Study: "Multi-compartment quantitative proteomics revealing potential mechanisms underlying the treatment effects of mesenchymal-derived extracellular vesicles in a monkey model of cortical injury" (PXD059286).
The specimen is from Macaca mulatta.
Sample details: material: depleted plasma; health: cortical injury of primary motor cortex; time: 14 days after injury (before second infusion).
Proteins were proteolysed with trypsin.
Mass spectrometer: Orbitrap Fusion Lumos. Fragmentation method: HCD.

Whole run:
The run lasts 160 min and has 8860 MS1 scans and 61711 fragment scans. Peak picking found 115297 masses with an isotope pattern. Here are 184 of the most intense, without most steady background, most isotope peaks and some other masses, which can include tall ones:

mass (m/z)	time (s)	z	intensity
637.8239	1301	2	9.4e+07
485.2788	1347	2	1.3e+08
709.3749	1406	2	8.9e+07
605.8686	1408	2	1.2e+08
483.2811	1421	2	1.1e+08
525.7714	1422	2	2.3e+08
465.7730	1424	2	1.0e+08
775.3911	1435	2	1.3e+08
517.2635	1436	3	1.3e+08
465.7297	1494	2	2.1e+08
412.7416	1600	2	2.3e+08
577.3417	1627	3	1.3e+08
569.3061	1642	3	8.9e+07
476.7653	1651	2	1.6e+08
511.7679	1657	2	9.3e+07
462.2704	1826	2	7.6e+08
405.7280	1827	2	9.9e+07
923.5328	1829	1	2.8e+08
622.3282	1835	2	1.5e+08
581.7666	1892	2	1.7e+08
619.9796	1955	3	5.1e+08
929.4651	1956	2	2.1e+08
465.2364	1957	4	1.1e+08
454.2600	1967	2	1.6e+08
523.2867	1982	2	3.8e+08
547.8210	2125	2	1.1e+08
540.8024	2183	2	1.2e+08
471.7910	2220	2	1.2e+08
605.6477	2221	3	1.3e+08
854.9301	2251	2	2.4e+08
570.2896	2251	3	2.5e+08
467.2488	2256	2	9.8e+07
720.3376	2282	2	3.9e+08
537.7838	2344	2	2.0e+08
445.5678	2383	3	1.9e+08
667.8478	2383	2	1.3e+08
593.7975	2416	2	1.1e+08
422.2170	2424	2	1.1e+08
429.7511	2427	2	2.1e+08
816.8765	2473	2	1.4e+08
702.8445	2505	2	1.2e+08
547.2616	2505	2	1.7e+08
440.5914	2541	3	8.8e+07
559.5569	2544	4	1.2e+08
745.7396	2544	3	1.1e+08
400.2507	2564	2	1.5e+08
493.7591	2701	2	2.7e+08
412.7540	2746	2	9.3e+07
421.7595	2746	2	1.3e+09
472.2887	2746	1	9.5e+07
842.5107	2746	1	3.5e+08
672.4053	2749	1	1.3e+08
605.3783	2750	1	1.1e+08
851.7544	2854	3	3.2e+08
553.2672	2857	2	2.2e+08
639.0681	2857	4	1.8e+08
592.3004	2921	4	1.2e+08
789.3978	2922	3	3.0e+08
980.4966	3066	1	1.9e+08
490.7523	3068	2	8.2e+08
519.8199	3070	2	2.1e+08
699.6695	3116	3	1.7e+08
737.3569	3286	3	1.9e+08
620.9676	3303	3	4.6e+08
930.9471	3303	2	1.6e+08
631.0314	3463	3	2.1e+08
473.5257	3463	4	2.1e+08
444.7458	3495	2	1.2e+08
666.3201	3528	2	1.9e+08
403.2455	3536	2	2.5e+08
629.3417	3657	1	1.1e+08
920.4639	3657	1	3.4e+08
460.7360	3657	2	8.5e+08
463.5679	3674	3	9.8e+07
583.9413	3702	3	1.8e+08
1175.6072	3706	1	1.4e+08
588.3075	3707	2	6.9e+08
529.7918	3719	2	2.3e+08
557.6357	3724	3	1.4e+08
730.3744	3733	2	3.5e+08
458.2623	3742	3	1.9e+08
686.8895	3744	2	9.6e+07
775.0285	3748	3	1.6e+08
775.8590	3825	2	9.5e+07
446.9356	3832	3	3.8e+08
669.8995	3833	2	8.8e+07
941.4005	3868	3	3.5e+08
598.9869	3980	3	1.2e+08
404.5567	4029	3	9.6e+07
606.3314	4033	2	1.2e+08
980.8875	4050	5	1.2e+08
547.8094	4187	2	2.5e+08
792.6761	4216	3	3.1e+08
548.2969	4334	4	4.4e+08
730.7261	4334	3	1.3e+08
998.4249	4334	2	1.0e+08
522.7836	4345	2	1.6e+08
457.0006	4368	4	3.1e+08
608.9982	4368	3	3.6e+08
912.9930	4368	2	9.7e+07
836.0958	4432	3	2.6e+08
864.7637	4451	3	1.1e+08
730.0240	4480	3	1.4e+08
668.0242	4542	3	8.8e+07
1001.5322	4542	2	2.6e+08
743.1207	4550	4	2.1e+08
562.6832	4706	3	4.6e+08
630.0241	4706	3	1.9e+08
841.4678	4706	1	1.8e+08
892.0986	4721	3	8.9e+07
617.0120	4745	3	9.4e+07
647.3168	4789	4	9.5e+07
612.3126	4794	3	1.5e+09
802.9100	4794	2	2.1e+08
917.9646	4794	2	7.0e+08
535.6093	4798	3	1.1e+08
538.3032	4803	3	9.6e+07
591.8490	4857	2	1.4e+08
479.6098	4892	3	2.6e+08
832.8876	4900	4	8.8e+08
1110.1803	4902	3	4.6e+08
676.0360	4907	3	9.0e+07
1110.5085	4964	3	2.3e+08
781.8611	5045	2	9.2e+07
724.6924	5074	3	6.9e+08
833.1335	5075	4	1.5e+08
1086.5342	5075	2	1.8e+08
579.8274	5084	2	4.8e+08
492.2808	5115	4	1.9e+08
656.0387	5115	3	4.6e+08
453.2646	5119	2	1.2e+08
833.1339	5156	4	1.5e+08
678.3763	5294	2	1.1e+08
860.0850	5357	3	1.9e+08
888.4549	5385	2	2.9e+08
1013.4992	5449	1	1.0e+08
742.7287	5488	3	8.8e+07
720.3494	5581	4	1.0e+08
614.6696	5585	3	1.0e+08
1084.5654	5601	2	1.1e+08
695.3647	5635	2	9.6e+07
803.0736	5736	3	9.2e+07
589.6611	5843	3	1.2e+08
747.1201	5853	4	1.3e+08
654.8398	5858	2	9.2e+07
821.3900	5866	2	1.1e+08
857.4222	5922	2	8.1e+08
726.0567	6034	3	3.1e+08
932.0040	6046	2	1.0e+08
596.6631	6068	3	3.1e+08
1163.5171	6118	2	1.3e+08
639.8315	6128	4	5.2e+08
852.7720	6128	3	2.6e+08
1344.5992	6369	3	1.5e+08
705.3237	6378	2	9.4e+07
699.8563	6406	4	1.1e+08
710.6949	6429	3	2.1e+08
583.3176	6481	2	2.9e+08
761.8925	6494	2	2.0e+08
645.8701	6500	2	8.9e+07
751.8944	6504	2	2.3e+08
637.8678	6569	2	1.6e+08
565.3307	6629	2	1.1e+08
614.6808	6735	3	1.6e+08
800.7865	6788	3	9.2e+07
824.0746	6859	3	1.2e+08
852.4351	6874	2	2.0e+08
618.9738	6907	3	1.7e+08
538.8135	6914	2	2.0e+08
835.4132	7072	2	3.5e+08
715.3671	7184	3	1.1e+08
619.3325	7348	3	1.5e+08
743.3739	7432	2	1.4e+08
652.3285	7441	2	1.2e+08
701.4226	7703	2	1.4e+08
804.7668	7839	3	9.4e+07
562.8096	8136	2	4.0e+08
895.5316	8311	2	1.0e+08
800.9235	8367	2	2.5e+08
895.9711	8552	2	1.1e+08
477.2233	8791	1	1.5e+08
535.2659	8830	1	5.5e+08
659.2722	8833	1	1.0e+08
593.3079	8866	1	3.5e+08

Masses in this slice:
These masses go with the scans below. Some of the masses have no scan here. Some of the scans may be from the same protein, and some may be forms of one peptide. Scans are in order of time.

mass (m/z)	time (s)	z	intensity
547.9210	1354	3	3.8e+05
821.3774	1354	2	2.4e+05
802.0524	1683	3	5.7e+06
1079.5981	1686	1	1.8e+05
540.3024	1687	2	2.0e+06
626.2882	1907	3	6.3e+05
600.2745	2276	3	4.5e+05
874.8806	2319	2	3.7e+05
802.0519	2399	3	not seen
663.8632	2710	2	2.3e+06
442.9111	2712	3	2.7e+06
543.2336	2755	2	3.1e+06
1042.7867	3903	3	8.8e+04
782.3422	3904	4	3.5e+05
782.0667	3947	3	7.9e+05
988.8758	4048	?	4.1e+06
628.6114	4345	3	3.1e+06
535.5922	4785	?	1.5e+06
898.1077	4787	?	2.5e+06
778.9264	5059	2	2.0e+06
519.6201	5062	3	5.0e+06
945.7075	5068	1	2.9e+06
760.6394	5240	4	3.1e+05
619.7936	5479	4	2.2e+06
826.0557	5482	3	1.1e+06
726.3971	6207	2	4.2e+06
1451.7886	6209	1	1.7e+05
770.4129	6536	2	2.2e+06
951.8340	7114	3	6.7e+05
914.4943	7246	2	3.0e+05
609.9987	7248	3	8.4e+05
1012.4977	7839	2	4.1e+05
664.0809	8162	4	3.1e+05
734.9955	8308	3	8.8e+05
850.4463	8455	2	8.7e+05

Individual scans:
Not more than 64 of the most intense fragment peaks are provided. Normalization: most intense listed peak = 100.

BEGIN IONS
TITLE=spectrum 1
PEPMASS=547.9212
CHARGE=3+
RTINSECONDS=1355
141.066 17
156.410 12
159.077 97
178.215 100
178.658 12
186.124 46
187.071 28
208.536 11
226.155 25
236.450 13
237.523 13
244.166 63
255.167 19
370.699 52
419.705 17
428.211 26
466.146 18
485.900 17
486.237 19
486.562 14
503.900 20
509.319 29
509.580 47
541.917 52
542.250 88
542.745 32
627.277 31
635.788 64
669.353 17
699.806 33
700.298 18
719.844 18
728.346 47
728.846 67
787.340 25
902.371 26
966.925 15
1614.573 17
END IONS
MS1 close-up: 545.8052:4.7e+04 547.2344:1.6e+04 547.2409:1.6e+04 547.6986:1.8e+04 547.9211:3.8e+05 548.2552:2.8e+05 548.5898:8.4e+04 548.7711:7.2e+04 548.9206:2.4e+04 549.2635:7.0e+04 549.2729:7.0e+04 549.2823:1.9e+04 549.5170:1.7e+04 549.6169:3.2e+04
Annotated peaks: 244.166 [y2 +PK], 509.319 [y4 +HK], 255.167 [y4++], 669.353 [y5 +C[Carbamidomethyl]], 370.699 [y6++ +A], 428.211 [y7++ +D], 542.745 [y9++ +ND], 635.788 [y10++ +W], 728.346 [y12++ +GK], 485.900 [y12+++], 509.580 [y13+++ +A], 187.071 [b2 +DA], 787.340 [b7], 902.371 [b8 +D], 699.806 [b12++], 226.155 [y2-H2O], 419.705 [y7-NH3++], 627.277 [y10-NH3++], 719.844 [y12-NH3++], 159.077 [a2], 541.917 [precursor-H2O+++], 542.250 [precursor-NH3+++], 186.124 [int(GK)], 486.237 [y12+++ isotope], 728.846 [y12++ isotope]
Suggested sequence: DAGKWNDDAC[Carbamidomethyl]HKPK
Probability correct: 0.99
Also possible: none

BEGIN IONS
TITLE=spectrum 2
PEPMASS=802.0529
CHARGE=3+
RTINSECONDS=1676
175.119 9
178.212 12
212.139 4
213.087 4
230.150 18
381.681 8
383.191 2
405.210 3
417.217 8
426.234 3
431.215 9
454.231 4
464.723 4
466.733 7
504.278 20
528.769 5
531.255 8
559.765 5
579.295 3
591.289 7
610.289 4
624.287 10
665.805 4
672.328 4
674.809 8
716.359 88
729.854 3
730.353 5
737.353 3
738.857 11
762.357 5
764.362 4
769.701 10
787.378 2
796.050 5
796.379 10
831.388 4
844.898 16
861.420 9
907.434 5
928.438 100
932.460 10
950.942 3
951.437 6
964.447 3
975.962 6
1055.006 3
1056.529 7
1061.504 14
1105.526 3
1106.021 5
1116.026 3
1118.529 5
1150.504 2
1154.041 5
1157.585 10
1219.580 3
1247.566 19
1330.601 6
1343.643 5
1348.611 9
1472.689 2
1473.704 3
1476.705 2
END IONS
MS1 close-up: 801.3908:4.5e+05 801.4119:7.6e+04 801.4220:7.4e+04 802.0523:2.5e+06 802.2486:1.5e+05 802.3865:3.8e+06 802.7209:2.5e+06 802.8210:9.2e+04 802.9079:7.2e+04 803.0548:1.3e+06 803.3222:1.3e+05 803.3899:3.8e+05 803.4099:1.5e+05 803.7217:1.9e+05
Annotated peaks: none made
Suggested sequence: unknown

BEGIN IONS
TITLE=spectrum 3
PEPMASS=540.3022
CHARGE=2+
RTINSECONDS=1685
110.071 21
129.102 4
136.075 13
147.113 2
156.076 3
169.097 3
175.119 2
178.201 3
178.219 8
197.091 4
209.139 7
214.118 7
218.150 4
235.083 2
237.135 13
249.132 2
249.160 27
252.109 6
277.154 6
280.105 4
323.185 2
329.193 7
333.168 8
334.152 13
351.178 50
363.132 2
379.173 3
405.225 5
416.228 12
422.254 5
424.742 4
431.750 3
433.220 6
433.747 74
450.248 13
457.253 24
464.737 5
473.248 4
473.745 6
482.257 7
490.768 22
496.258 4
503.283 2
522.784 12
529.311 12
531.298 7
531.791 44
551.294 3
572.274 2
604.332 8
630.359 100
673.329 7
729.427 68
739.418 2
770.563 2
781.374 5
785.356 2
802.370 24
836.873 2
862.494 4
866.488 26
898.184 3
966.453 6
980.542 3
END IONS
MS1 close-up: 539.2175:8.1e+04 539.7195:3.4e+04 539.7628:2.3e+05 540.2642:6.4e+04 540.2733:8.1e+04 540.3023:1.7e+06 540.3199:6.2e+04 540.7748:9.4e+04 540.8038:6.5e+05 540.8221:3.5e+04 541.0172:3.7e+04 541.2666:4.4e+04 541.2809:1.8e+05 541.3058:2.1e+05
Annotated peaks: 175.119 [y1 +R], 329.193 [y3 +GP], 416.228 [y4 +S], 529.311 [y5 +L], 630.359 [y6 +T], 729.427 [y7 +V], 866.488 [y8 +H], 433.747 [y8++], 490.768 [y9++ +N], 214.118 [b2 +VN], 351.178 [b3 +H], 450.248 [b4 +V], 551.294 [b5 +T], 424.742 [y8-H2O++], 482.257 [y9-NH3++], 197.091 [b2-NH3], 333.168 [b3-H2O], 334.152 [b3-NH3], 433.220 [b4-NH3], 323.185 [a3], 422.254 [a4], 531.298 [precursor-H2O++], 531.791 [precursor-NH3++], 209.139 [int(HV-CO)], 237.135 [int(HV)], 252.109 [int(NH)], 110.071 [imm H]
Suggested sequence: VNHVTLSGPR
Probability correct: 0.99
Also possible: none

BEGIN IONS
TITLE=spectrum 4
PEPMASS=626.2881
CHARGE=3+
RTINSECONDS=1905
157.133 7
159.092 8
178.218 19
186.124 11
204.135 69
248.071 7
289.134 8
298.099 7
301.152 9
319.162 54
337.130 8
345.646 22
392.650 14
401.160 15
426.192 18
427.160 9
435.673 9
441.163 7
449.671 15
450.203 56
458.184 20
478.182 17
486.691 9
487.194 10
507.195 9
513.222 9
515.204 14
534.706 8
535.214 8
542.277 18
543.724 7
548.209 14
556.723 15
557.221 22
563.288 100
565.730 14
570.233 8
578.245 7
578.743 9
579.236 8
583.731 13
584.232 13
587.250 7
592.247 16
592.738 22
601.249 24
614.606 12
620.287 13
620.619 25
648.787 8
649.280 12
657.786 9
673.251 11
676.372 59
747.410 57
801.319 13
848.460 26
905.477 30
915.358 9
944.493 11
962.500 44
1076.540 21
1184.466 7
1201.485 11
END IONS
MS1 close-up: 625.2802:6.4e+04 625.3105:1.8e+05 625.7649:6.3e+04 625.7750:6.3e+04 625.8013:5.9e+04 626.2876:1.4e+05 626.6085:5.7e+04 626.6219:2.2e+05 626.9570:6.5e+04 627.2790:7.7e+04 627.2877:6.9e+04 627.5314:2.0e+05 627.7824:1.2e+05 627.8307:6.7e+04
Annotated peaks: 204.135 [y2 +GK], 319.162 [y3 +D], 450.203 [y4 +M], 563.288 [y5 +L], 676.372 [y6 +I], 747.410 [y7 +A], 848.460 [y8 +T], 905.477 [y9 +G], 962.500 [y10 +G], 1076.540 [y11 +N], 289.134 [b2 +KC[Carbamidomethyl]], 426.192 [b3 +H], 513.222 [b4 +S], 673.251 [b5 +C[Carbamidomethyl]], 337.130 [b5++], 801.319 [b6 +Q], 401.160 [b6++], 915.358 [b7 +N], 458.184 [b7++], 486.691 [b8++ +G], 515.204 [b9++ +G], 565.730 [b10++ +T], 1201.485 [b11 +A], 601.249 [b11++], 657.786 [b12++ +I], 186.124 [y2-H2O], 301.152 [y3-H2O], 944.493 [y10-H2O], 392.650 [b6-NH3++], 449.671 [b7-NH3++], 478.182 [b8-NH3++], 556.723 [b10-H2O++], 557.221 [b10-NH3++], 1184.466 [b11-NH3], 592.247 [b11-H2O++], 592.738 [b11-NH3++], 648.787 [b12-H2O++], 649.280 [b12-NH3++], 620.287 [precursor-H2O+++], 620.619 [precursor-NH3+++], 248.071 [int(SC[Carbamidomethyl])], 298.099 [int(C[Carbamidomethyl]H)], 487.194 [b8++ isotope]
Suggested sequence: KC[Carbamidomethyl]HSC[Carbamidomethyl]QNGGTAILMDGK
Probability correct: 0.99
Also possible: none

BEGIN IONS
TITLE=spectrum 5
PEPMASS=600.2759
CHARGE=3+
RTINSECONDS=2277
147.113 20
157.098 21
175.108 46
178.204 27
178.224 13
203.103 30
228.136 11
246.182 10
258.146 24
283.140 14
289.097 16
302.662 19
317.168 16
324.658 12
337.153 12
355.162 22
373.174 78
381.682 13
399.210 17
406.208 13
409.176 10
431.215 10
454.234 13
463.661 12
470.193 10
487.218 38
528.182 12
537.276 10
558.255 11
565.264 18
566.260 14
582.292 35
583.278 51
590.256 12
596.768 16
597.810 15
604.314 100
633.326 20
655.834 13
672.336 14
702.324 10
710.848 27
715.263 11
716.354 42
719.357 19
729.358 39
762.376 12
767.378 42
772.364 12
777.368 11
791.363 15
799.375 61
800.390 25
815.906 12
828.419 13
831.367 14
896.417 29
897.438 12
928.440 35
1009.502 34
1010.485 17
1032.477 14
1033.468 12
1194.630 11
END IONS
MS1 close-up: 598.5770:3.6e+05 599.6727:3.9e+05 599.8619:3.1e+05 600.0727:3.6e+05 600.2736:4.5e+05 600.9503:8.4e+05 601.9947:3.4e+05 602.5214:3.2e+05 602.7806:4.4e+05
Annotated peaks: none made
Suggested sequence: unidentified
Some peaks fit a peptide that may have been co-isolated: TTC[Carbamidomethyl]QDGKLEYPTC[Carbamidomethyl]VK, 3+, precursor 600.62. Ions: 147.113 [y1], 203.103 [b2], 246.182 [y2], 604.314 [y5], 767.378 [y6], 896.417 [y7], 1009.502 [y8], 1033.468 [b9]

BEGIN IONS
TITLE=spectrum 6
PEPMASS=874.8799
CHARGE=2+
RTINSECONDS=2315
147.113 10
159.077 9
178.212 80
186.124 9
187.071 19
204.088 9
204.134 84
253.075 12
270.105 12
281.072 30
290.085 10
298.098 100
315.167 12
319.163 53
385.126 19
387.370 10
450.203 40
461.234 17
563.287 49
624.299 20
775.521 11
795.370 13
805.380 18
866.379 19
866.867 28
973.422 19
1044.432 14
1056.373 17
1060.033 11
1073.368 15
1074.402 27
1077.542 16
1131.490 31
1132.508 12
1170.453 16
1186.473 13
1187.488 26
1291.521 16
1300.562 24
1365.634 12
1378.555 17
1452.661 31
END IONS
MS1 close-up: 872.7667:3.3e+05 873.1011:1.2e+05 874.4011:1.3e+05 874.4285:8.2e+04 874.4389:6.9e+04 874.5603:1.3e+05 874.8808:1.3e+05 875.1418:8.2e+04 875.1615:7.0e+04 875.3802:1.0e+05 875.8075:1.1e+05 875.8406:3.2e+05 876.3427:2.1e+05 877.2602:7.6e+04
Compared with scan 4, the neutral mass is about 128.10 Da lighter. Recurring here: scan 4's y2, y3, y4 and y5. Moved by the same mass: that scan's b3 to 298.098 (b2 here), b4 to 385.126 (b3 here).
Annotated peaks: 147.113 [y1 +K], 204.134 [y2 +G], 319.163 [y3 +D], 450.203 [y4 +M], 563.287 [y5 +L], 298.098 [b2 +C[Carbamidomethyl]H], 385.126 [b3 +S], 1186.473 [b11], 186.124 [y2-H2O], 1056.373 [b10-NH3], 270.105 [a2], 866.379 [precursor-NH3++], 159.077 [int(GT)]
Suggested sequence: C[Carbamidomethyl]HSC[Carbamidomethyl]QNGGTAILMDGK
Probability correct: 0.99
Also possible: none
Likely co-fragmented peptide: ADGESC[Carbamidomethyl]SASMMYQEGK, 2+, precursor 875.84. Ions: 187.071 [b2], 461.234 [y4], 624.299 [y5], 1131.490 [y10], 1291.521 [y11], 1378.555 [y12]

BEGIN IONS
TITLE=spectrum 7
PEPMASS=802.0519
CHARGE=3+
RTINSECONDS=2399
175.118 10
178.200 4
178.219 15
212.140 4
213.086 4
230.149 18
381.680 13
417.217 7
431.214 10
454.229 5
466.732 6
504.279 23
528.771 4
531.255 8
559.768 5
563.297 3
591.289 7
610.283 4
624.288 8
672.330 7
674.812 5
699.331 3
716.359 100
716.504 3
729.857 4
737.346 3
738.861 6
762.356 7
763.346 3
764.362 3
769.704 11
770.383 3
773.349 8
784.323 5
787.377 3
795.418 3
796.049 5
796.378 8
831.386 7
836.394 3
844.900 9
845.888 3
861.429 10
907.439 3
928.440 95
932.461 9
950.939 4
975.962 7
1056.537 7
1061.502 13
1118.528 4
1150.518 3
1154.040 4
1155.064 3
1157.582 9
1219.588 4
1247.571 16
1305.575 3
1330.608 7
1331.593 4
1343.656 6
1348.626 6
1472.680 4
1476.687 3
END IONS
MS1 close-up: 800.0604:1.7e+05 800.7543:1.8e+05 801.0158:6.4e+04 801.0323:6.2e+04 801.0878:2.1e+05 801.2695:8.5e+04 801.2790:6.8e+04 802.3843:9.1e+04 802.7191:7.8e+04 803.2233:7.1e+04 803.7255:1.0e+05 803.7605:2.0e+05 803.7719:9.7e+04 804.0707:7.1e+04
Annotated peaks: none made
Suggested sequence: no confident match

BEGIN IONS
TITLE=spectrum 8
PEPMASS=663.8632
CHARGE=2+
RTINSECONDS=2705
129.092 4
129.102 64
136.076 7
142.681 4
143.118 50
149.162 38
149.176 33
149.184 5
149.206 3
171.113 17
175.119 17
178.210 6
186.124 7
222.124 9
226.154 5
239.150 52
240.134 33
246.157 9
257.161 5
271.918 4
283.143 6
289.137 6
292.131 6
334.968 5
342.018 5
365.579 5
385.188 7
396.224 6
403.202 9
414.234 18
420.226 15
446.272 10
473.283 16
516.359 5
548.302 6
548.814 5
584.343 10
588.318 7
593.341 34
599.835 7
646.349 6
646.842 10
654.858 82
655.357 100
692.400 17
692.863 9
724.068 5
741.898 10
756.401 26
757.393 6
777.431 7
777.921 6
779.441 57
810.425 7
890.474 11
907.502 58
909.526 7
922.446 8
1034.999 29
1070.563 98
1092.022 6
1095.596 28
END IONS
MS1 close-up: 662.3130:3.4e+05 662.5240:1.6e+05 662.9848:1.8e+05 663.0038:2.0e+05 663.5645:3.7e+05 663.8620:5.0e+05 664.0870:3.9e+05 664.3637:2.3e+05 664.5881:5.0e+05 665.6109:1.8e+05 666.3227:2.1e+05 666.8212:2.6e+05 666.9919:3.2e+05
Annotated peaks: 175.119 [y1 +R], 246.157 [y2 +A], 446.272 [y4 +TV], 593.341 [y5 +F], 779.441 [y7 +SV], 907.502 [y8 +Q], 1070.563 [y9 +Y], 599.835 [y10++ +K], 257.161 [b2 +QK], 420.226 [b3 +Y], 890.474 [y8-NH3], 239.150 [b2-H2O], 240.134 [b2-NH3], 403.202 [b3-NH3], 654.858 [precursor-H2O++], 143.118 [int(VA-CO)], 171.113 [int(VA)], 292.131 [int(YQ)], 136.076 [imm Y], 655.357 [precursor-H2O++ isotope]
Suggested sequence: QKYQSVFTVAR
Probability correct: 0.99
Also possible: none

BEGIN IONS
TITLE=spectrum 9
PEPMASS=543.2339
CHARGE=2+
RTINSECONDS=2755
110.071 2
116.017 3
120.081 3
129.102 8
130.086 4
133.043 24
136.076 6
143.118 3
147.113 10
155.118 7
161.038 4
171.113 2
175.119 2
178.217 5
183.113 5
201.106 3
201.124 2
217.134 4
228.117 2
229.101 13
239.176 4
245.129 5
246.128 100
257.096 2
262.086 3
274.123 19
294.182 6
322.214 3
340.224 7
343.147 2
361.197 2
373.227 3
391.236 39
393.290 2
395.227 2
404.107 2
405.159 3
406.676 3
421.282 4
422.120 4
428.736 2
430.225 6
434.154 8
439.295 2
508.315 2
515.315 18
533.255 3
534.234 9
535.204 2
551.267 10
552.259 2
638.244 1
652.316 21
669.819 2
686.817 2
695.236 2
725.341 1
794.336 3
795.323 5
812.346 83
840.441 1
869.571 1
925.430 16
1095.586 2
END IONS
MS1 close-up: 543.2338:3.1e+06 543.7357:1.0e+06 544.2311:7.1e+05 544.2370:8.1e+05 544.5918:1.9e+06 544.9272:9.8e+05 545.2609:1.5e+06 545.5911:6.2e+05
Annotated peaks: 147.113 [y1 +K], 294.182 [y2 +F], 391.236 [y3 +P], 551.267 [y4 +C[Carbamidomethyl]], 652.316 [y5 +T], 812.346 [y6 +C[Carbamidomethyl]], 406.676 [y6++], 925.430 [y7 +L], 274.123 [b2 +C[Carbamidomethyl]L], 434.154 [b3 +C[Carbamidomethyl]], 535.204 [b4 +T], 695.236 [b5 +C[Carbamidomethyl]], 129.102 [y1-H2O], 130.086 [y1-NH3], 373.227 [y3-H2O], 533.255 [y4-H2O], 794.336 [y6-H2O], 795.323 [y6-NH3], 133.043 [a1], 246.128 [a2], 534.234 [precursor-H2O++], 217.134 [int(PF-CO)], 245.129 [int(PF)], 262.086 [int(C[Carbamidomethyl]T)], 404.107 [int(C[Carbamidomethyl]TC[Carbamidomethyl]-H2O)], 405.159 [int(C[Carbamidomethyl]PF)], 422.120 [int(C[Carbamidomethyl]TC[Carbamidomethyl])], 120.081 [imm F]
Suggested sequence: C[Carbamidomethyl]LC[Carbamidomethyl]TC[Carbamidomethyl]PFK
Probability correct: 0.99
Also possible: none

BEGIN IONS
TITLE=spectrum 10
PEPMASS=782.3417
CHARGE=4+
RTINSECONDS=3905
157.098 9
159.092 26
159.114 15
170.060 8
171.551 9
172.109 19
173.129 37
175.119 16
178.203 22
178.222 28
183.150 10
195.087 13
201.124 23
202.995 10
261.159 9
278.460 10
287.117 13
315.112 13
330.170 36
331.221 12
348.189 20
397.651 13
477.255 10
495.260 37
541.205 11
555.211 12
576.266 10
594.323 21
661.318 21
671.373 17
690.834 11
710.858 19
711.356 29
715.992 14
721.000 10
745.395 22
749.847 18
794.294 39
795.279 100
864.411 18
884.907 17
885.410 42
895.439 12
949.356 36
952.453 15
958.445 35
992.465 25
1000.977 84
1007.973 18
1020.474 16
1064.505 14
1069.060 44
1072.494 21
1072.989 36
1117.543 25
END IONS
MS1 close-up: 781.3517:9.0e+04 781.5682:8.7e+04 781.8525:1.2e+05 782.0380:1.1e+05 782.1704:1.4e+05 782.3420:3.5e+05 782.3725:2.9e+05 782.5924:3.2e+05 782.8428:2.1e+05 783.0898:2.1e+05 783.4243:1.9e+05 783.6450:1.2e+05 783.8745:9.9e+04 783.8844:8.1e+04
Annotated peaks: 261.159 [y2 +NK], 348.189 [y3 +S], 495.260 [y4 +F], 594.323 [y5 +V], 952.453 [y16++], 1000.977 [y17++ +P], 721.000 [y18+++ +C[Carbamidomethyl]], 992.465 [y17-NH3++], 1072.494 [y18-NH3++], 794.294 [b7-H2O], 795.279 [b7-NH3], 397.651 [b7-H2O++], 949.356 [b9-NH3], 315.112 [int(PGC[Carbamidomethyl])], 1072.989 [y18-NH3++ isotope]
Suggested sequence: QPC[Carbamidomethyl]HSSDPGC[Carbamidomethyl]PDDGRYQFNTNVVFSNK
Probability correct: 0.90
Also possible: none

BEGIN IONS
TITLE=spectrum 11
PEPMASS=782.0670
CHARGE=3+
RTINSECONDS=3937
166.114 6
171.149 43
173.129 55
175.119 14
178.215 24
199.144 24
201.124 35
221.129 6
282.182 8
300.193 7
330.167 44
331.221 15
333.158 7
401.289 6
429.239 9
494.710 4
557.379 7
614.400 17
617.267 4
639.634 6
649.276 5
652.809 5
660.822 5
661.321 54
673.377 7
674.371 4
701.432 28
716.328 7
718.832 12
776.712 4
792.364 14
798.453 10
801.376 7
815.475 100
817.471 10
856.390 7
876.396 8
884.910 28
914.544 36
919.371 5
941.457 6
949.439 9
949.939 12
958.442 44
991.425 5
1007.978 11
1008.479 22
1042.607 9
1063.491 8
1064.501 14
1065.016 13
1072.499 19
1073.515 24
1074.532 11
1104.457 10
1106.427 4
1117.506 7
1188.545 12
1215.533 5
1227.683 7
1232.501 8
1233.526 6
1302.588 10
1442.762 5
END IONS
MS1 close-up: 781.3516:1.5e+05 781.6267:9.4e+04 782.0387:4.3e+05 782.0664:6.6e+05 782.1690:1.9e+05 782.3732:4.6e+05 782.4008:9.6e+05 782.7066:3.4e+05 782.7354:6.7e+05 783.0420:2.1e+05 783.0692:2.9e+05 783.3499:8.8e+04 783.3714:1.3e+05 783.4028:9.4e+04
Annotated peaks: 175.119 [y1 +R], 401.289 [y3 +LL], 557.379 [y5 +GV], 614.400 [y6 +G], 701.432 [y7 +S], 815.475 [y8 +N], 914.544 [y9 +V], 1042.607 [y10 +Q], 1227.683 [y12 +AN], 1442.762 [y14 +SQ], 199.144 [b2 +VV], 300.193 [b3 +T], 801.376 [b7], 1117.506 [b10 +TSQ], 1188.545 [b11 +A], 1302.588 [b12 +N], 798.453 [y8-NH3], 1065.016 [y20-NH3++], 282.182 [b3-H2O], 171.149 [a2], 173.129 [int(VT-CO)], 201.124 [int(VT)]
Suggested sequence: VVTFC[Carbamidomethyl]GHTSQANQVNSGGVLLR
Probability correct: 0.99
Also possible: none

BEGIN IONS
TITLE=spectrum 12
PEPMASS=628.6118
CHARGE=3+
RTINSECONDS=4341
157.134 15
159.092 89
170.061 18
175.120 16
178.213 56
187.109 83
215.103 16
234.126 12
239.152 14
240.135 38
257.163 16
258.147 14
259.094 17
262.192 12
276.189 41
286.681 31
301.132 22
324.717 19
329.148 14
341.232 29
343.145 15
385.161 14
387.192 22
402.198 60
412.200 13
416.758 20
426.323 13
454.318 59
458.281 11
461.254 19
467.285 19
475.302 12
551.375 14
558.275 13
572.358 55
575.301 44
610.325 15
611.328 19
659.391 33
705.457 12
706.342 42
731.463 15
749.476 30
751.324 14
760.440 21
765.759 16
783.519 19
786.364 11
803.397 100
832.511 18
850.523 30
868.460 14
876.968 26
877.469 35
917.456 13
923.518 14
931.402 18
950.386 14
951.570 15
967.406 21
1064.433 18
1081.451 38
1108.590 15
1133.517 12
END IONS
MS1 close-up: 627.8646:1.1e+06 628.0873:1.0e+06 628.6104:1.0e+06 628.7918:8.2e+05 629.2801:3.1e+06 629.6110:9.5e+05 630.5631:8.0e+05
Annotated peaks: 461.254 [y3 +WQK], 575.301 [y4 +N], 706.342 [y5 +M], 803.397 [y6 +P], 402.198 [y6++], 1133.517 [y9 +SEN], 751.324 [b5], 967.406 [b7 +SE], 1081.451 [b8 +N], 257.163 [y2-H2O], 258.147 [y2-NH3], 558.275 [y4-NH3], 786.364 [y6-NH3], 343.145 [int(NPM)], 159.092 [imm W]
Suggested sequence: WTYHYSENPMNWQK
Probability correct: 0.90
Also possible: none

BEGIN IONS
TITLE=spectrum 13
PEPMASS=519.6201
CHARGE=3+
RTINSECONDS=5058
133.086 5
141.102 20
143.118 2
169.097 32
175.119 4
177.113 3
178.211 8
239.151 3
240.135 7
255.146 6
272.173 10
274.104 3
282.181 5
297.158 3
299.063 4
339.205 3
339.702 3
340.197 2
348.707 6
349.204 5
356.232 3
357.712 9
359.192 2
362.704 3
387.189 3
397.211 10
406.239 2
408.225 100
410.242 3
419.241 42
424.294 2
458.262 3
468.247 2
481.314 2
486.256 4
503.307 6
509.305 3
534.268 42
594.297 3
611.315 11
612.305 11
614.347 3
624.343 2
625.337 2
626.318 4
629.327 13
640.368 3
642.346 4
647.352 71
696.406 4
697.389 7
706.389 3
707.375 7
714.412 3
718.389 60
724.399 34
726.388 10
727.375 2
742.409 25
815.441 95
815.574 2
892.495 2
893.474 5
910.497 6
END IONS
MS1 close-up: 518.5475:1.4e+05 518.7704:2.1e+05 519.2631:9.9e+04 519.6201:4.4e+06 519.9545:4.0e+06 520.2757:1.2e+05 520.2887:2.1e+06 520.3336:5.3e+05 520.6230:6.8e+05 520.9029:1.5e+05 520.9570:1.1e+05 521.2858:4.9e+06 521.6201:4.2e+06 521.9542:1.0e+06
Annotated peaks: 175.119 [y1 +R], 272.173 [y2 +P], 419.241 [y3 +F], 534.268 [y4 +D], 647.352 [y5 +L], 718.389 [y6 +A], 815.441 [y7 +P], 408.225 [y7++], 356.232 [b3 +QKV], 629.327 [b6 +SEG], 742.409 [b7 +L], 910.497 [b9 +PA], 255.146 [y2-NH3], 706.389 [y13-NH3++], 239.151 [b2-H2O], 240.135 [b2-NH3], 339.205 [b3-NH3], 611.315 [b6-H2O], 612.305 [b6-NH3], 724.399 [b7-H2O], 362.704 [b7-H2O++], 892.495 [b9-H2O], 893.474 [b9-NH3], 714.412 [a7], 141.102 [int(PA-CO)], 169.097 [int(PA)], 274.104 [int(SEG)], 282.181 [int(LPA)], 387.189 [int(SEGL)], 397.211 [int(EGLP)]
Suggested sequence: QKVSEGLPALDFPR
Probability correct: 0.99
Also possible: none

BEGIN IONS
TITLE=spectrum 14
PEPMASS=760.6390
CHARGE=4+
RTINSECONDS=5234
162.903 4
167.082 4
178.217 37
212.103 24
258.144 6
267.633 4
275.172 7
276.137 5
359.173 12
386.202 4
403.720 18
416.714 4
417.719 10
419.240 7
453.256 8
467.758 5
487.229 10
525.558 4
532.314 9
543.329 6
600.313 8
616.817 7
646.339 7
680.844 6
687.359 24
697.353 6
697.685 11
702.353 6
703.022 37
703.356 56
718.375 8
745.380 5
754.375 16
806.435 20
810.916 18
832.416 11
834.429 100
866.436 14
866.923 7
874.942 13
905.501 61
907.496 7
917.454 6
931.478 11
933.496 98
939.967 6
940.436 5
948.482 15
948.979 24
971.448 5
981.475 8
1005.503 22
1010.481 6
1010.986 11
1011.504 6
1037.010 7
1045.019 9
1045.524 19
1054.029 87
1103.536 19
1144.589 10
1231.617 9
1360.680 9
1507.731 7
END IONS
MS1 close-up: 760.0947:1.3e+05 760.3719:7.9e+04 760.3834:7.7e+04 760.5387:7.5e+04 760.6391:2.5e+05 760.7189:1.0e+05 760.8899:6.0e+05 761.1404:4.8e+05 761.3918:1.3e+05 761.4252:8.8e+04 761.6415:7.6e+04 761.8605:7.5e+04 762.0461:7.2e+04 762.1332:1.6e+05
Annotated peaks: 275.172 [y2 +QK], 532.314 [y4 +KE], 718.375 [y6 +GE], 832.416 [y7 +N], 416.714 [y7++], 931.478 [y8 +V], 1103.536 [y10 +GD], 1231.617 [y11 +K], 1360.680 [y12 +E], 680.844 [y12++], 1507.731 [y13 +F], 754.375 [y13++], 810.916 [y14++ +L], 874.942 [y15++ +Q], 948.482 [y16++ +F], 1005.503 [y17++ +N], 1054.029 [y18++ +P], 703.022 [y18+++], 419.240 [b3 +YVR], 687.359 [b7], 834.429 [b8 +F], 417.719 [b8++], 933.496 [b9 +V], 1144.589 [b11 +PN], 646.339 [b12++ +F], 258.144 [y2-NH3], 386.202 [y3-H2O], 745.380 [y13-H2O++], 866.436 [y15-NH3++], 939.967 [y16-NH3++], 1045.019 [y18-H2O++], 1045.524 [y18-NH3++], 806.435 [a8], 905.501 [a9], 212.103 [int(PN)], 276.137 [int(FQ)], 359.173 [int(PNF)], 487.229 [int(PNFQ)], 600.313 [int(PNFQL)], 703.356 [y18+++ isotope], 948.979 [y16++ isotope]
Suggested sequence: YVRPGGGFVPNFQLFEKGDVNGEKEQK
Probability correct: 0.99
Also possible: none

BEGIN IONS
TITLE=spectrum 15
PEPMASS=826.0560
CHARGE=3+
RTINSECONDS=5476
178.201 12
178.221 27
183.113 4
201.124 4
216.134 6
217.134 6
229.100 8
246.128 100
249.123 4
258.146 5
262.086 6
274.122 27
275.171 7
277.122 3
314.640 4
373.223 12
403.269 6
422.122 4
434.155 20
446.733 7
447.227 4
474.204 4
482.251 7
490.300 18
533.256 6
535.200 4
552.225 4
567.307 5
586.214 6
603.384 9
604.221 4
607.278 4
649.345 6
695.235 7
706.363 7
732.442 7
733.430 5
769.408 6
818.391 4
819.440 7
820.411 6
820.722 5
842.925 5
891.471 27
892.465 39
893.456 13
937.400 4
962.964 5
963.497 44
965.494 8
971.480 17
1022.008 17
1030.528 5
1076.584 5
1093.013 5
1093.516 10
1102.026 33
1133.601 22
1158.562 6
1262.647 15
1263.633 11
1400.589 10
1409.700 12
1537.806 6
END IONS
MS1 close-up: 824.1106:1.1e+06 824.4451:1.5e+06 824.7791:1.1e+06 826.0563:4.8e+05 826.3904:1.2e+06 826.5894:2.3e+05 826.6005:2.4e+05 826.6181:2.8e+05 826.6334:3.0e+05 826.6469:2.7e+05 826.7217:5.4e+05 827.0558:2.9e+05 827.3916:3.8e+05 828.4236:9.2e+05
Relative to scan 9, the neutral mass is about 1390.69 Da heavier. The peaks in common include that scan's b2, b3, b4 and b5. Moved by the same mass, divided by the ion's charge: that scan's y1 to 1537.806 (y13 here), y6++ to 1102.026 (y18++ here).
Annotated peaks: 275.171 [y2 +QK], 403.269 [y3 +K], 490.300 [y4 +S], 603.384 [y5 +I], 892.465 [y7 +C[Carbamidomethyl]E], 446.733 [y7++], 963.497 [y8 +A], 482.251 [y8++], 1076.584 [y9 +I], 1133.601 [y10 +G], 567.307 [y10++], 1262.647 [y11 +E], 1409.700 [y12 +F], 1537.806 [y13 +K], 769.408 [y13++], 891.471 [y15++ +PF], 971.480 [y16++ +C[Carbamidomethyl]], 1022.008 [y17++ +T], 1102.026 [y18++ +C[Carbamidomethyl]], 1158.562 [y19++ +L], 274.122 [b2 +C[Carbamidomethyl]L], 434.155 [b3 +C[Carbamidomethyl]], 535.200 [b4 +T], 695.235 [b5 +C[Carbamidomethyl]], 1400.589 [b11], 937.400 [b15++], 258.146 [y2-NH3], 962.964 [y16-NH3++], 1093.013 [y18-H2O++], 1093.516 [y18-NH3++], 246.128 [a2], 183.113 [int(IS-H2O)], 201.124 [int(IS)], 216.134 [int(SK)], 262.086 [int(C[Carbamidomethyl]T)], 373.223 [int(PFK)], 447.227 [int(FEGI)], 474.204 [int(IAC[Carbamidomethyl]E)], 533.256 [int(C[Carbamidomethyl]PFK)], 706.363 [int(PFKFEG)]
Suggested sequence: C[Carbamidomethyl]LC[Carbamidomethyl]TC[Carbamidomethyl]PFKFEGIAC[Carbamidomethyl]EISKQK
Probability correct: 0.99
Also possible: none

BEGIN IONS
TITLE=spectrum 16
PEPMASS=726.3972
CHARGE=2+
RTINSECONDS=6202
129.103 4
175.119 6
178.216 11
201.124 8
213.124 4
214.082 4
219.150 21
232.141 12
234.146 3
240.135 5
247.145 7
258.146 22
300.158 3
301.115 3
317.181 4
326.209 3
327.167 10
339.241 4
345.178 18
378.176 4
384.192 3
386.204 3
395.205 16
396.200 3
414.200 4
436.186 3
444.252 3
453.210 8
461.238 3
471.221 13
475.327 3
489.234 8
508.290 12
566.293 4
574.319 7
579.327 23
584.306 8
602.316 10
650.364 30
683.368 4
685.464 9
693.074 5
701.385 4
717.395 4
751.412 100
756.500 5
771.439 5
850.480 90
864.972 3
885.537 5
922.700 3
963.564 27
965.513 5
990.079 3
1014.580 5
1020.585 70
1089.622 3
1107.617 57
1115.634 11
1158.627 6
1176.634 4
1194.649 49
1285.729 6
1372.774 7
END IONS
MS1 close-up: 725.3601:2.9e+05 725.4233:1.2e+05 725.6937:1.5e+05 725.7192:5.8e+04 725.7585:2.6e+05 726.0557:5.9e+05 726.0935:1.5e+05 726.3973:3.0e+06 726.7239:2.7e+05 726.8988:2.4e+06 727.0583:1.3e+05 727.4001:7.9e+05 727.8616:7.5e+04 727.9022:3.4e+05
Annotated peaks: 175.119 [y1 +R], 232.141 [y2 +G], 395.205 [y3 +Y], 508.290 [y4 +L], 579.327 [y5 +A], 650.364 [y6 +A], 751.412 [y7 +T], 850.480 [y8 +V], 963.564 [y9 +L], 1020.585 [y10 +G], 1107.617 [y11 +S], 1194.649 [y12 +S], 258.146 [b3 +SGL], 345.178 [b4 +S], 489.234 [b6 +SG], 602.316 [b7 +L], 701.385 [b8 +V], 378.176 [y3-NH3], 1176.634 [y12-H2O], 240.135 [b3-H2O], 327.167 [b4-H2O], 414.200 [b5-H2O], 471.221 [b6-H2O], 584.306 [b7-H2O], 683.368 [b8-H2O], 317.181 [a4], 461.238 [a6], 574.319 [a7], 717.395 [precursor-H2O++], 201.124 [int(LS)]
Suggested sequence: SGLSSGLVTAALYGR
Probability correct: 0.99
Also possible: none
Likely co-fragmented peptide: VFSNGADLSGITEEAPLKLSK, 3+, precursor 726.05. Ions: 234.146 [y2], 247.145 [b2], 475.327 [y4], 685.464 [y6], 756.500 [y7], 885.537 [y8], 1014.580 [y9], 1115.634 [y10], 1372.774 [y13]

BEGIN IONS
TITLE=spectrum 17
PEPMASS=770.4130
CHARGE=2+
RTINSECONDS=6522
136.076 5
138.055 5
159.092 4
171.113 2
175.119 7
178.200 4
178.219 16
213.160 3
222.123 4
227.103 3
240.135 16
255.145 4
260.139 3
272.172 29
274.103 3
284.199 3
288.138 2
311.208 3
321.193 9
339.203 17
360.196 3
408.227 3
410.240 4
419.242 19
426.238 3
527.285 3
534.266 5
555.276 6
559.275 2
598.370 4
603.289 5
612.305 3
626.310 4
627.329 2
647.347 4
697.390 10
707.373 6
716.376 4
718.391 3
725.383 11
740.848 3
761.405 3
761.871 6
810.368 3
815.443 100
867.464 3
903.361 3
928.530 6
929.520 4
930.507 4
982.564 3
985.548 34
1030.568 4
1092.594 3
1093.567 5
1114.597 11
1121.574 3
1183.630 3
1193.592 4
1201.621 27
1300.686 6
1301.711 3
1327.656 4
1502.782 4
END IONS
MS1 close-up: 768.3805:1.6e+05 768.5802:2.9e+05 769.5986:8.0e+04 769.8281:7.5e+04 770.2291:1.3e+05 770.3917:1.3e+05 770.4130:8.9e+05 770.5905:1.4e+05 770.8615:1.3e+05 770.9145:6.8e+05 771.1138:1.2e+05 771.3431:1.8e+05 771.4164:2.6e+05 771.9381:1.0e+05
Against scan 13, the neutral mass is about 17.03 Da lighter. The peaks in common include scan 13's y1, y2, y3, y4, y5, y6, y7 and y7++. Shifted by that mass: that scan's b3 to 339.203, b6 to 612.305, b7 to 725.383.
Annotated peaks: 175.119 [y1 +R], 272.172 [y2 +P], 419.242 [y3 +F], 534.266 [y4 +D], 647.347 [y5 +L], 718.391 [y6 +A], 815.443 [y7 +P], 408.227 [y7++], 928.530 [y8 +L], 985.548 [y9 +G], 1114.597 [y10 +E], 1201.621 [y11 +S], 1300.686 [y12 +V], 240.135 [b2 +[Gln->pyro-Glu]-QK], 339.203 [b3 +V], 426.238 [b4 +S], 555.276 [b5 +E], 612.305 [b6 +G], 725.383 [b7 +L], 1121.574 [b11], 255.145 [y2-NH3], 1183.630 [y11-H2O], 222.123 [b2-H2O], 321.193 [b3-H2O], 707.373 [b7-H2O], 626.310 [b12-NH3++], 311.208 [a3], 527.285 [a5], 697.390 [a7], 761.405 [precursor-H2O++], 171.113 [int(GL)], 274.103 [int(SEG)]
Suggested sequence: [Gln->pyro-Glu]-QKVSEGLPALDFPR
Probability correct: 0.99
Also possible: none

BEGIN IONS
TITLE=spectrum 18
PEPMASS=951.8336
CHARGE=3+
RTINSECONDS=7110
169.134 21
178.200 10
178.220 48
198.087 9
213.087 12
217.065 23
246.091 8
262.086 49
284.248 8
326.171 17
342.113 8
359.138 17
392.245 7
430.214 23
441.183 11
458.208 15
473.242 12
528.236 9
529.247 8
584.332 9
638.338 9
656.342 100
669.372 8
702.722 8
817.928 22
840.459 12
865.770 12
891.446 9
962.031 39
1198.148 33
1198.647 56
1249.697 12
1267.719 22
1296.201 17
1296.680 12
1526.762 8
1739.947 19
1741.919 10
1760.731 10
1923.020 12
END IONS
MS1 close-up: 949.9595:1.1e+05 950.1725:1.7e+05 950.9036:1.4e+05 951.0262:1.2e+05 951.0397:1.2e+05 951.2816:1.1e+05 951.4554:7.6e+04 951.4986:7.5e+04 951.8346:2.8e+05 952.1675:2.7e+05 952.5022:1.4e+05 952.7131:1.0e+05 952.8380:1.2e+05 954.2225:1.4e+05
Annotated peaks: none made
Suggested sequence: unassigned

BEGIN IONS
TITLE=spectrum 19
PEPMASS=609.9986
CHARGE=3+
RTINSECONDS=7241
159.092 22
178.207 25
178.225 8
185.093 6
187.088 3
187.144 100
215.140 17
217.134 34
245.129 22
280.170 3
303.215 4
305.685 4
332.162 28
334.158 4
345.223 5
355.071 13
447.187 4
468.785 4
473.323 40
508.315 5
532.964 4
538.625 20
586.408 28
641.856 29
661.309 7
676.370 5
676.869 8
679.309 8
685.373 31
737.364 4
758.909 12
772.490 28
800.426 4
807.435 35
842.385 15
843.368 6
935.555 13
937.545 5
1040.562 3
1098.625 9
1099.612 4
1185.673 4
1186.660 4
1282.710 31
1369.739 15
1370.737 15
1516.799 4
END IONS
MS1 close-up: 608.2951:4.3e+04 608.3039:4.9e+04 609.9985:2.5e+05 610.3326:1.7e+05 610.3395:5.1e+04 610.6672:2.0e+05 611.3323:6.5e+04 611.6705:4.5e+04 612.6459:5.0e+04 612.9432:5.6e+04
Annotated peaks: 303.215 [y2 +RK], 473.323 [y4 +GI], 586.408 [y5 +I], 772.490 [y6 +W], 935.555 [y7 +Y], 1098.625 [y8 +Y], 1282.710 [y10 +PS], 641.856 [y10++], 1369.739 [y11 +S], 685.373 [y11++], 1516.799 [y12 +F], 758.909 [y12++], 807.435 [y13++ +P], 538.625 [y13+++], 215.140 [b2 +TL], 676.370 [y11-H2O++], 187.144 [a2], 185.093 [int(SP)], 217.134 [int(PF-CO)], 245.129 [int(PF)], 332.162 [int(PFS)], 159.092 [imm W], 676.869 [y11-H2O++ isotope], 1370.737 [y11 isotope]
Suggested sequence: TLPFSPSYYWIGIRK
Probability correct: 0.99
Also possible: none

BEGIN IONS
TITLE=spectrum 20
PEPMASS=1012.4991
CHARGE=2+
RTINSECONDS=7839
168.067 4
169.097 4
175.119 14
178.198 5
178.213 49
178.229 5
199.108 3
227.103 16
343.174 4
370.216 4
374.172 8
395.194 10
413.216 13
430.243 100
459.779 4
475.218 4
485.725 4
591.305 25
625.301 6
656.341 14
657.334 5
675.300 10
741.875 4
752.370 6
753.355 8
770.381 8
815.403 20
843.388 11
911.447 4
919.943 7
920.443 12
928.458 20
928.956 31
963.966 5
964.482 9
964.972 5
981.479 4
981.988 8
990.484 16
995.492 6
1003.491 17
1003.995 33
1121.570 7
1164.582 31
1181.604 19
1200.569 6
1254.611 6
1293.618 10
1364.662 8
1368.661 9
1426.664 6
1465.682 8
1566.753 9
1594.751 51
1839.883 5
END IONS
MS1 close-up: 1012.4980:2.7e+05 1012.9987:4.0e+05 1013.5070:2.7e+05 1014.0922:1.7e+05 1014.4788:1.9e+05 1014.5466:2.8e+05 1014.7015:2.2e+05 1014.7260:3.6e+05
Annotated peaks: none made
Suggested sequence: not identified

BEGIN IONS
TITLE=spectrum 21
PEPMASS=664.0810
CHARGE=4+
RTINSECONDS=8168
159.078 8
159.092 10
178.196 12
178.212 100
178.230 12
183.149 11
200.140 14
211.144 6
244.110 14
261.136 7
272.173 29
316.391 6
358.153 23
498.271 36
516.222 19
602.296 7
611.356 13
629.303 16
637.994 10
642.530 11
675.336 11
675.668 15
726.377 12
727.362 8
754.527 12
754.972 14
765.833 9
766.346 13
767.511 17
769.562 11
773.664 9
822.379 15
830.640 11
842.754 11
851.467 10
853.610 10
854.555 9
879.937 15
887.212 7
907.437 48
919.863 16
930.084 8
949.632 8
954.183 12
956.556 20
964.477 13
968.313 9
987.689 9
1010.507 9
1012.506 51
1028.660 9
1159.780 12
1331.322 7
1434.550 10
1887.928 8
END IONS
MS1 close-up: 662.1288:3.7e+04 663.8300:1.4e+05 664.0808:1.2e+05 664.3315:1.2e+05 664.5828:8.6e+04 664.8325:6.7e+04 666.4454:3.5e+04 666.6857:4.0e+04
Annotated peaks: none made
Suggested sequence: none found

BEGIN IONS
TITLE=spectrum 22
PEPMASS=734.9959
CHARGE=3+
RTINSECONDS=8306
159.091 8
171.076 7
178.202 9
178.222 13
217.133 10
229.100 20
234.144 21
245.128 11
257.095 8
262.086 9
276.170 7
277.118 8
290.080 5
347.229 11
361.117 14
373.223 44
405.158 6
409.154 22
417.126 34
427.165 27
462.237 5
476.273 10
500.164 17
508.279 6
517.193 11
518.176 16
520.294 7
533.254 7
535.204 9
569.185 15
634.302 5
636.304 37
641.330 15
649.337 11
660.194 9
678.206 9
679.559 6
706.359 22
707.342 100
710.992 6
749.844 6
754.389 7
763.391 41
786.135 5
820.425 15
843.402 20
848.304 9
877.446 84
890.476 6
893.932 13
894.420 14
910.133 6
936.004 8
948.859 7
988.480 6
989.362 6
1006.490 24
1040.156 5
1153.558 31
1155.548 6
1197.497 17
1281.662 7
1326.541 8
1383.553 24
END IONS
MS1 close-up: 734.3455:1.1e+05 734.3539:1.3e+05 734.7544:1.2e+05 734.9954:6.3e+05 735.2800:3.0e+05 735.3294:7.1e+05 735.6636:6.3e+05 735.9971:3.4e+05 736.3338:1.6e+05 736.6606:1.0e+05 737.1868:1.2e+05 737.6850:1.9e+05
Annotated peaks: 234.144 [y2 +SK], 347.229 [y3 +I], 476.273 [y4 +E], 636.304 [y5 +C[Carbamidomethyl]], 707.342 [y6 +A], 820.425 [y7 +I], 877.446 [y8 +G], 1006.490 [y9 +E], 1153.558 [y10 +F], 1281.662 [y11 +K], 641.330 [y11++], 763.391 [y13++ +PF], 843.402 [y14++ +C[Carbamidomethyl]], 893.932 [y15++ +T], 257.095 [b2 +C[Pyro-carbamidomethyl]L], 417.126 [b3 +C[Carbamidomethyl]], 518.176 [b4 +T], 678.206 [b5 +C[Carbamidomethyl]], 1197.497 [b9], 1326.541 [b10 +E], 1383.553 [b11 +G], 988.480 [y9-H2O], 754.389 [y13-H2O++], 500.164 [b4-H2O], 660.194 [b5-H2O], 229.100 [a2], 217.133 [int(PF-CO)], 245.128 [int(PF)], 262.086 [int(C[Carbamidomethyl]T)], 276.170 [int(FK)], 277.118 [int(FE)], 290.080 [int(C[Carbamidomethyl]E)], 361.117 [int(AC[Carbamidomethyl]E)], 373.223 [int(PFK)], 405.158 [int(C[Carbamidomethyl]PF)], 462.237 [int(KFEG)], 520.294 [int(PFKF)], 533.254 [int(C[Carbamidomethyl]PFK)], 535.204 [int(LC[Carbamidomethyl]TC[Carbamidomethyl])], 649.337 [int(PFKFE)], 706.359 [int(PFKFEG)]
Suggested sequence: C[Pyro-carbamidomethyl]LC[Carbamidomethyl]TC[Carbamidomethyl]PFKFEGIAC[Carbamidomethyl]EISK
Probability correct: 0.75
Also possible: none

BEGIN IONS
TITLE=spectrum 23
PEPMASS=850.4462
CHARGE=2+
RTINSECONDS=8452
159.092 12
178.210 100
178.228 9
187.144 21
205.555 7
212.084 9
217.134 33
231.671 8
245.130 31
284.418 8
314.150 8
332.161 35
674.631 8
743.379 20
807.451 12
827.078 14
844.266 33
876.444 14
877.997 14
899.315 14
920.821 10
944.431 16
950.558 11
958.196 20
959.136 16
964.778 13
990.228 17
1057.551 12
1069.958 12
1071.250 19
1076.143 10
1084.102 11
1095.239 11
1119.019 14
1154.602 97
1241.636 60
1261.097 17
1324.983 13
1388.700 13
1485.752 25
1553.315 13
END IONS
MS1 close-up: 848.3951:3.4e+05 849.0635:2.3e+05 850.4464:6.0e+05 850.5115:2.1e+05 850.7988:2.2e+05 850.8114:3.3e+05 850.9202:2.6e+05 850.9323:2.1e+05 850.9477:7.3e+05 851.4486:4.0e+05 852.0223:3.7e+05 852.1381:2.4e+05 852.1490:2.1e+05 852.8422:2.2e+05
Against scan 19, this peptide measures about 128.10 Da lighter. Shifted by that mass, divided by the ion's charge: that scan's y7 to 807.451 (y6 here), y10 to 1154.602 (y9 here), y11 to 1241.636 (y10 here), y12 to 1388.700 (y11 here), y13++ to 743.379 (y12++ here).
Annotated peaks: 807.451 [y6], 1057.551 [y8 +SY], 1154.602 [y9 +P], 1241.636 [y10 +S], 1388.700 [y11 +F], 1485.752 [y12 +P], 743.379 [y12++], 187.144 [a2], 314.150 [int(PFS-H2O)], 332.161 [int(PFS)], 159.092 [imm W]
Suggested sequence: TLPFSPSYYWIGIR
Probability correct: 0.90
Also possible: none

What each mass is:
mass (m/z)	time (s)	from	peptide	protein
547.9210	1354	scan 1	DAGKWNDDAC[Carbamidomethyl]HKPK	SELL
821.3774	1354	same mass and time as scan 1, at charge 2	DAGKWNDDAC[Carbamidomethyl]HKPK	SELL
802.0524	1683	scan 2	unlabelled	-
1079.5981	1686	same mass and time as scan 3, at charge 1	VNHVTLSGPR	B2M
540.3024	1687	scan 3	VNHVTLSGPR	B2M
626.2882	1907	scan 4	KC[Carbamidomethyl]HSC[Carbamidomethyl]QNGGTAILMDGK	Complement component C9 (F7GRY2)
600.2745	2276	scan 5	unlabelled	-
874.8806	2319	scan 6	C[Carbamidomethyl]HSC[Carbamidomethyl]QNGGTAILMDGK	Complement component C9 (F7GRY2)
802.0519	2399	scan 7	unlabelled	-
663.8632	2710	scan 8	QKYQSVFTVAR	C1QC
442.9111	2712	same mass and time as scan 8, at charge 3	QKYQSVFTVAR	C1QC
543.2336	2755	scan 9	C[Carbamidomethyl]LC[Carbamidomethyl]TC[Carbamidomethyl]PFK	Complement component C9 (F7GRY2)
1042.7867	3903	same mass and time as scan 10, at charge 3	QPC[Carbamidomethyl]HSSDPGC[Carbamidomethyl]PDDGRYQFNTNVVFSNK	BTD (or a close relative)
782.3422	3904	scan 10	QPC[Carbamidomethyl]HSSDPGC[Carbamidomethyl]PDDGRYQFNTNVVFSNK	BTD (or a close relative)
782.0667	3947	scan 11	VVTFC[Carbamidomethyl]GHTSQANQVNSGGVLLR	C1QC
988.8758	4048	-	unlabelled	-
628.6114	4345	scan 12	WTYHYSENPMNWQK	SELL
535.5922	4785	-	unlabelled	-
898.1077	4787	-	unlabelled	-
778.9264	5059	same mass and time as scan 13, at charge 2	QKVSEGLPALDFPR	Complement component C9 (F7GRY2)
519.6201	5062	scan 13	QKVSEGLPALDFPR	Complement component C9 (F7GRY2)
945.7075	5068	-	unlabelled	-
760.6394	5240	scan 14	YVRPGGGFVPNFQLFEKGDVNGEKEQK	GPX3
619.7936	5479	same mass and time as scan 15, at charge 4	C[Carbamidomethyl]LC[Carbamidomethyl]TC[Carbamidomethyl]PFKFEGIAC[Carbamidomethyl]EISKQK	Complement component C9 (F7GRY2)
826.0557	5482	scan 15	C[Carbamidomethyl]LC[Carbamidomethyl]TC[Carbamidomethyl]PFKFEGIAC[Carbamidomethyl]EISKQK	Complement component C9 (F7GRY2)
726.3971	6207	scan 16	SGLSSGLVTAALYGR	BTD
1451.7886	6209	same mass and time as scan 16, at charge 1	SGLSSGLVTAALYGR	BTD
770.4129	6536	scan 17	[Gln->pyro-Glu]-QKVSEGLPALDFPR	Complement component C9 (F7GRY2)
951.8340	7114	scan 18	unlabelled	-
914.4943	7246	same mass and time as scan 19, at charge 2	TLPFSPSYYWIGIRK	SELL
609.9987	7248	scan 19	TLPFSPSYYWIGIRK	SELL
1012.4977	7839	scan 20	unlabelled	-
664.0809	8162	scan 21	unlabelled	-
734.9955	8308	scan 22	C[Pyro-carbamidomethyl]LC[Carbamidomethyl]TC[Carbamidomethyl]PFKFEGIAC[Carbamidomethyl]EISK (uncertain)	Complement component C9 (F7GRY2), if the peptide is right
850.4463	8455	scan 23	TLPFSPSYYWIGIR	SELL

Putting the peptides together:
- Scans 1, 12, 19 and 23: 4 peptides of L-selectin (SELL, Q95198). These scans cover residues 39-52, 79-93 and 138-151 of its 372 residues.
- Scans 4, 6, 9, 13, 15 and 17: 5 peptides of Complement component C9 (C9, F7GRY2). These scans cover residues 511-559 of its 561 residues. Scan 22 may belong here too.
- Scans 8 and 11: 2 peptides of Complement C1q C chain (C1QC, F7HEL0). These scans cover residues 116-126 and 189-210 of its 245 residues.
- Scans 10 and 16: 2 peptides of Biotinidase (BTD, A0A1D5Q9Y5). These scans cover residues 207-233 and 554-568 of its 573 residues. 1 of the peptides could also come from a close relative.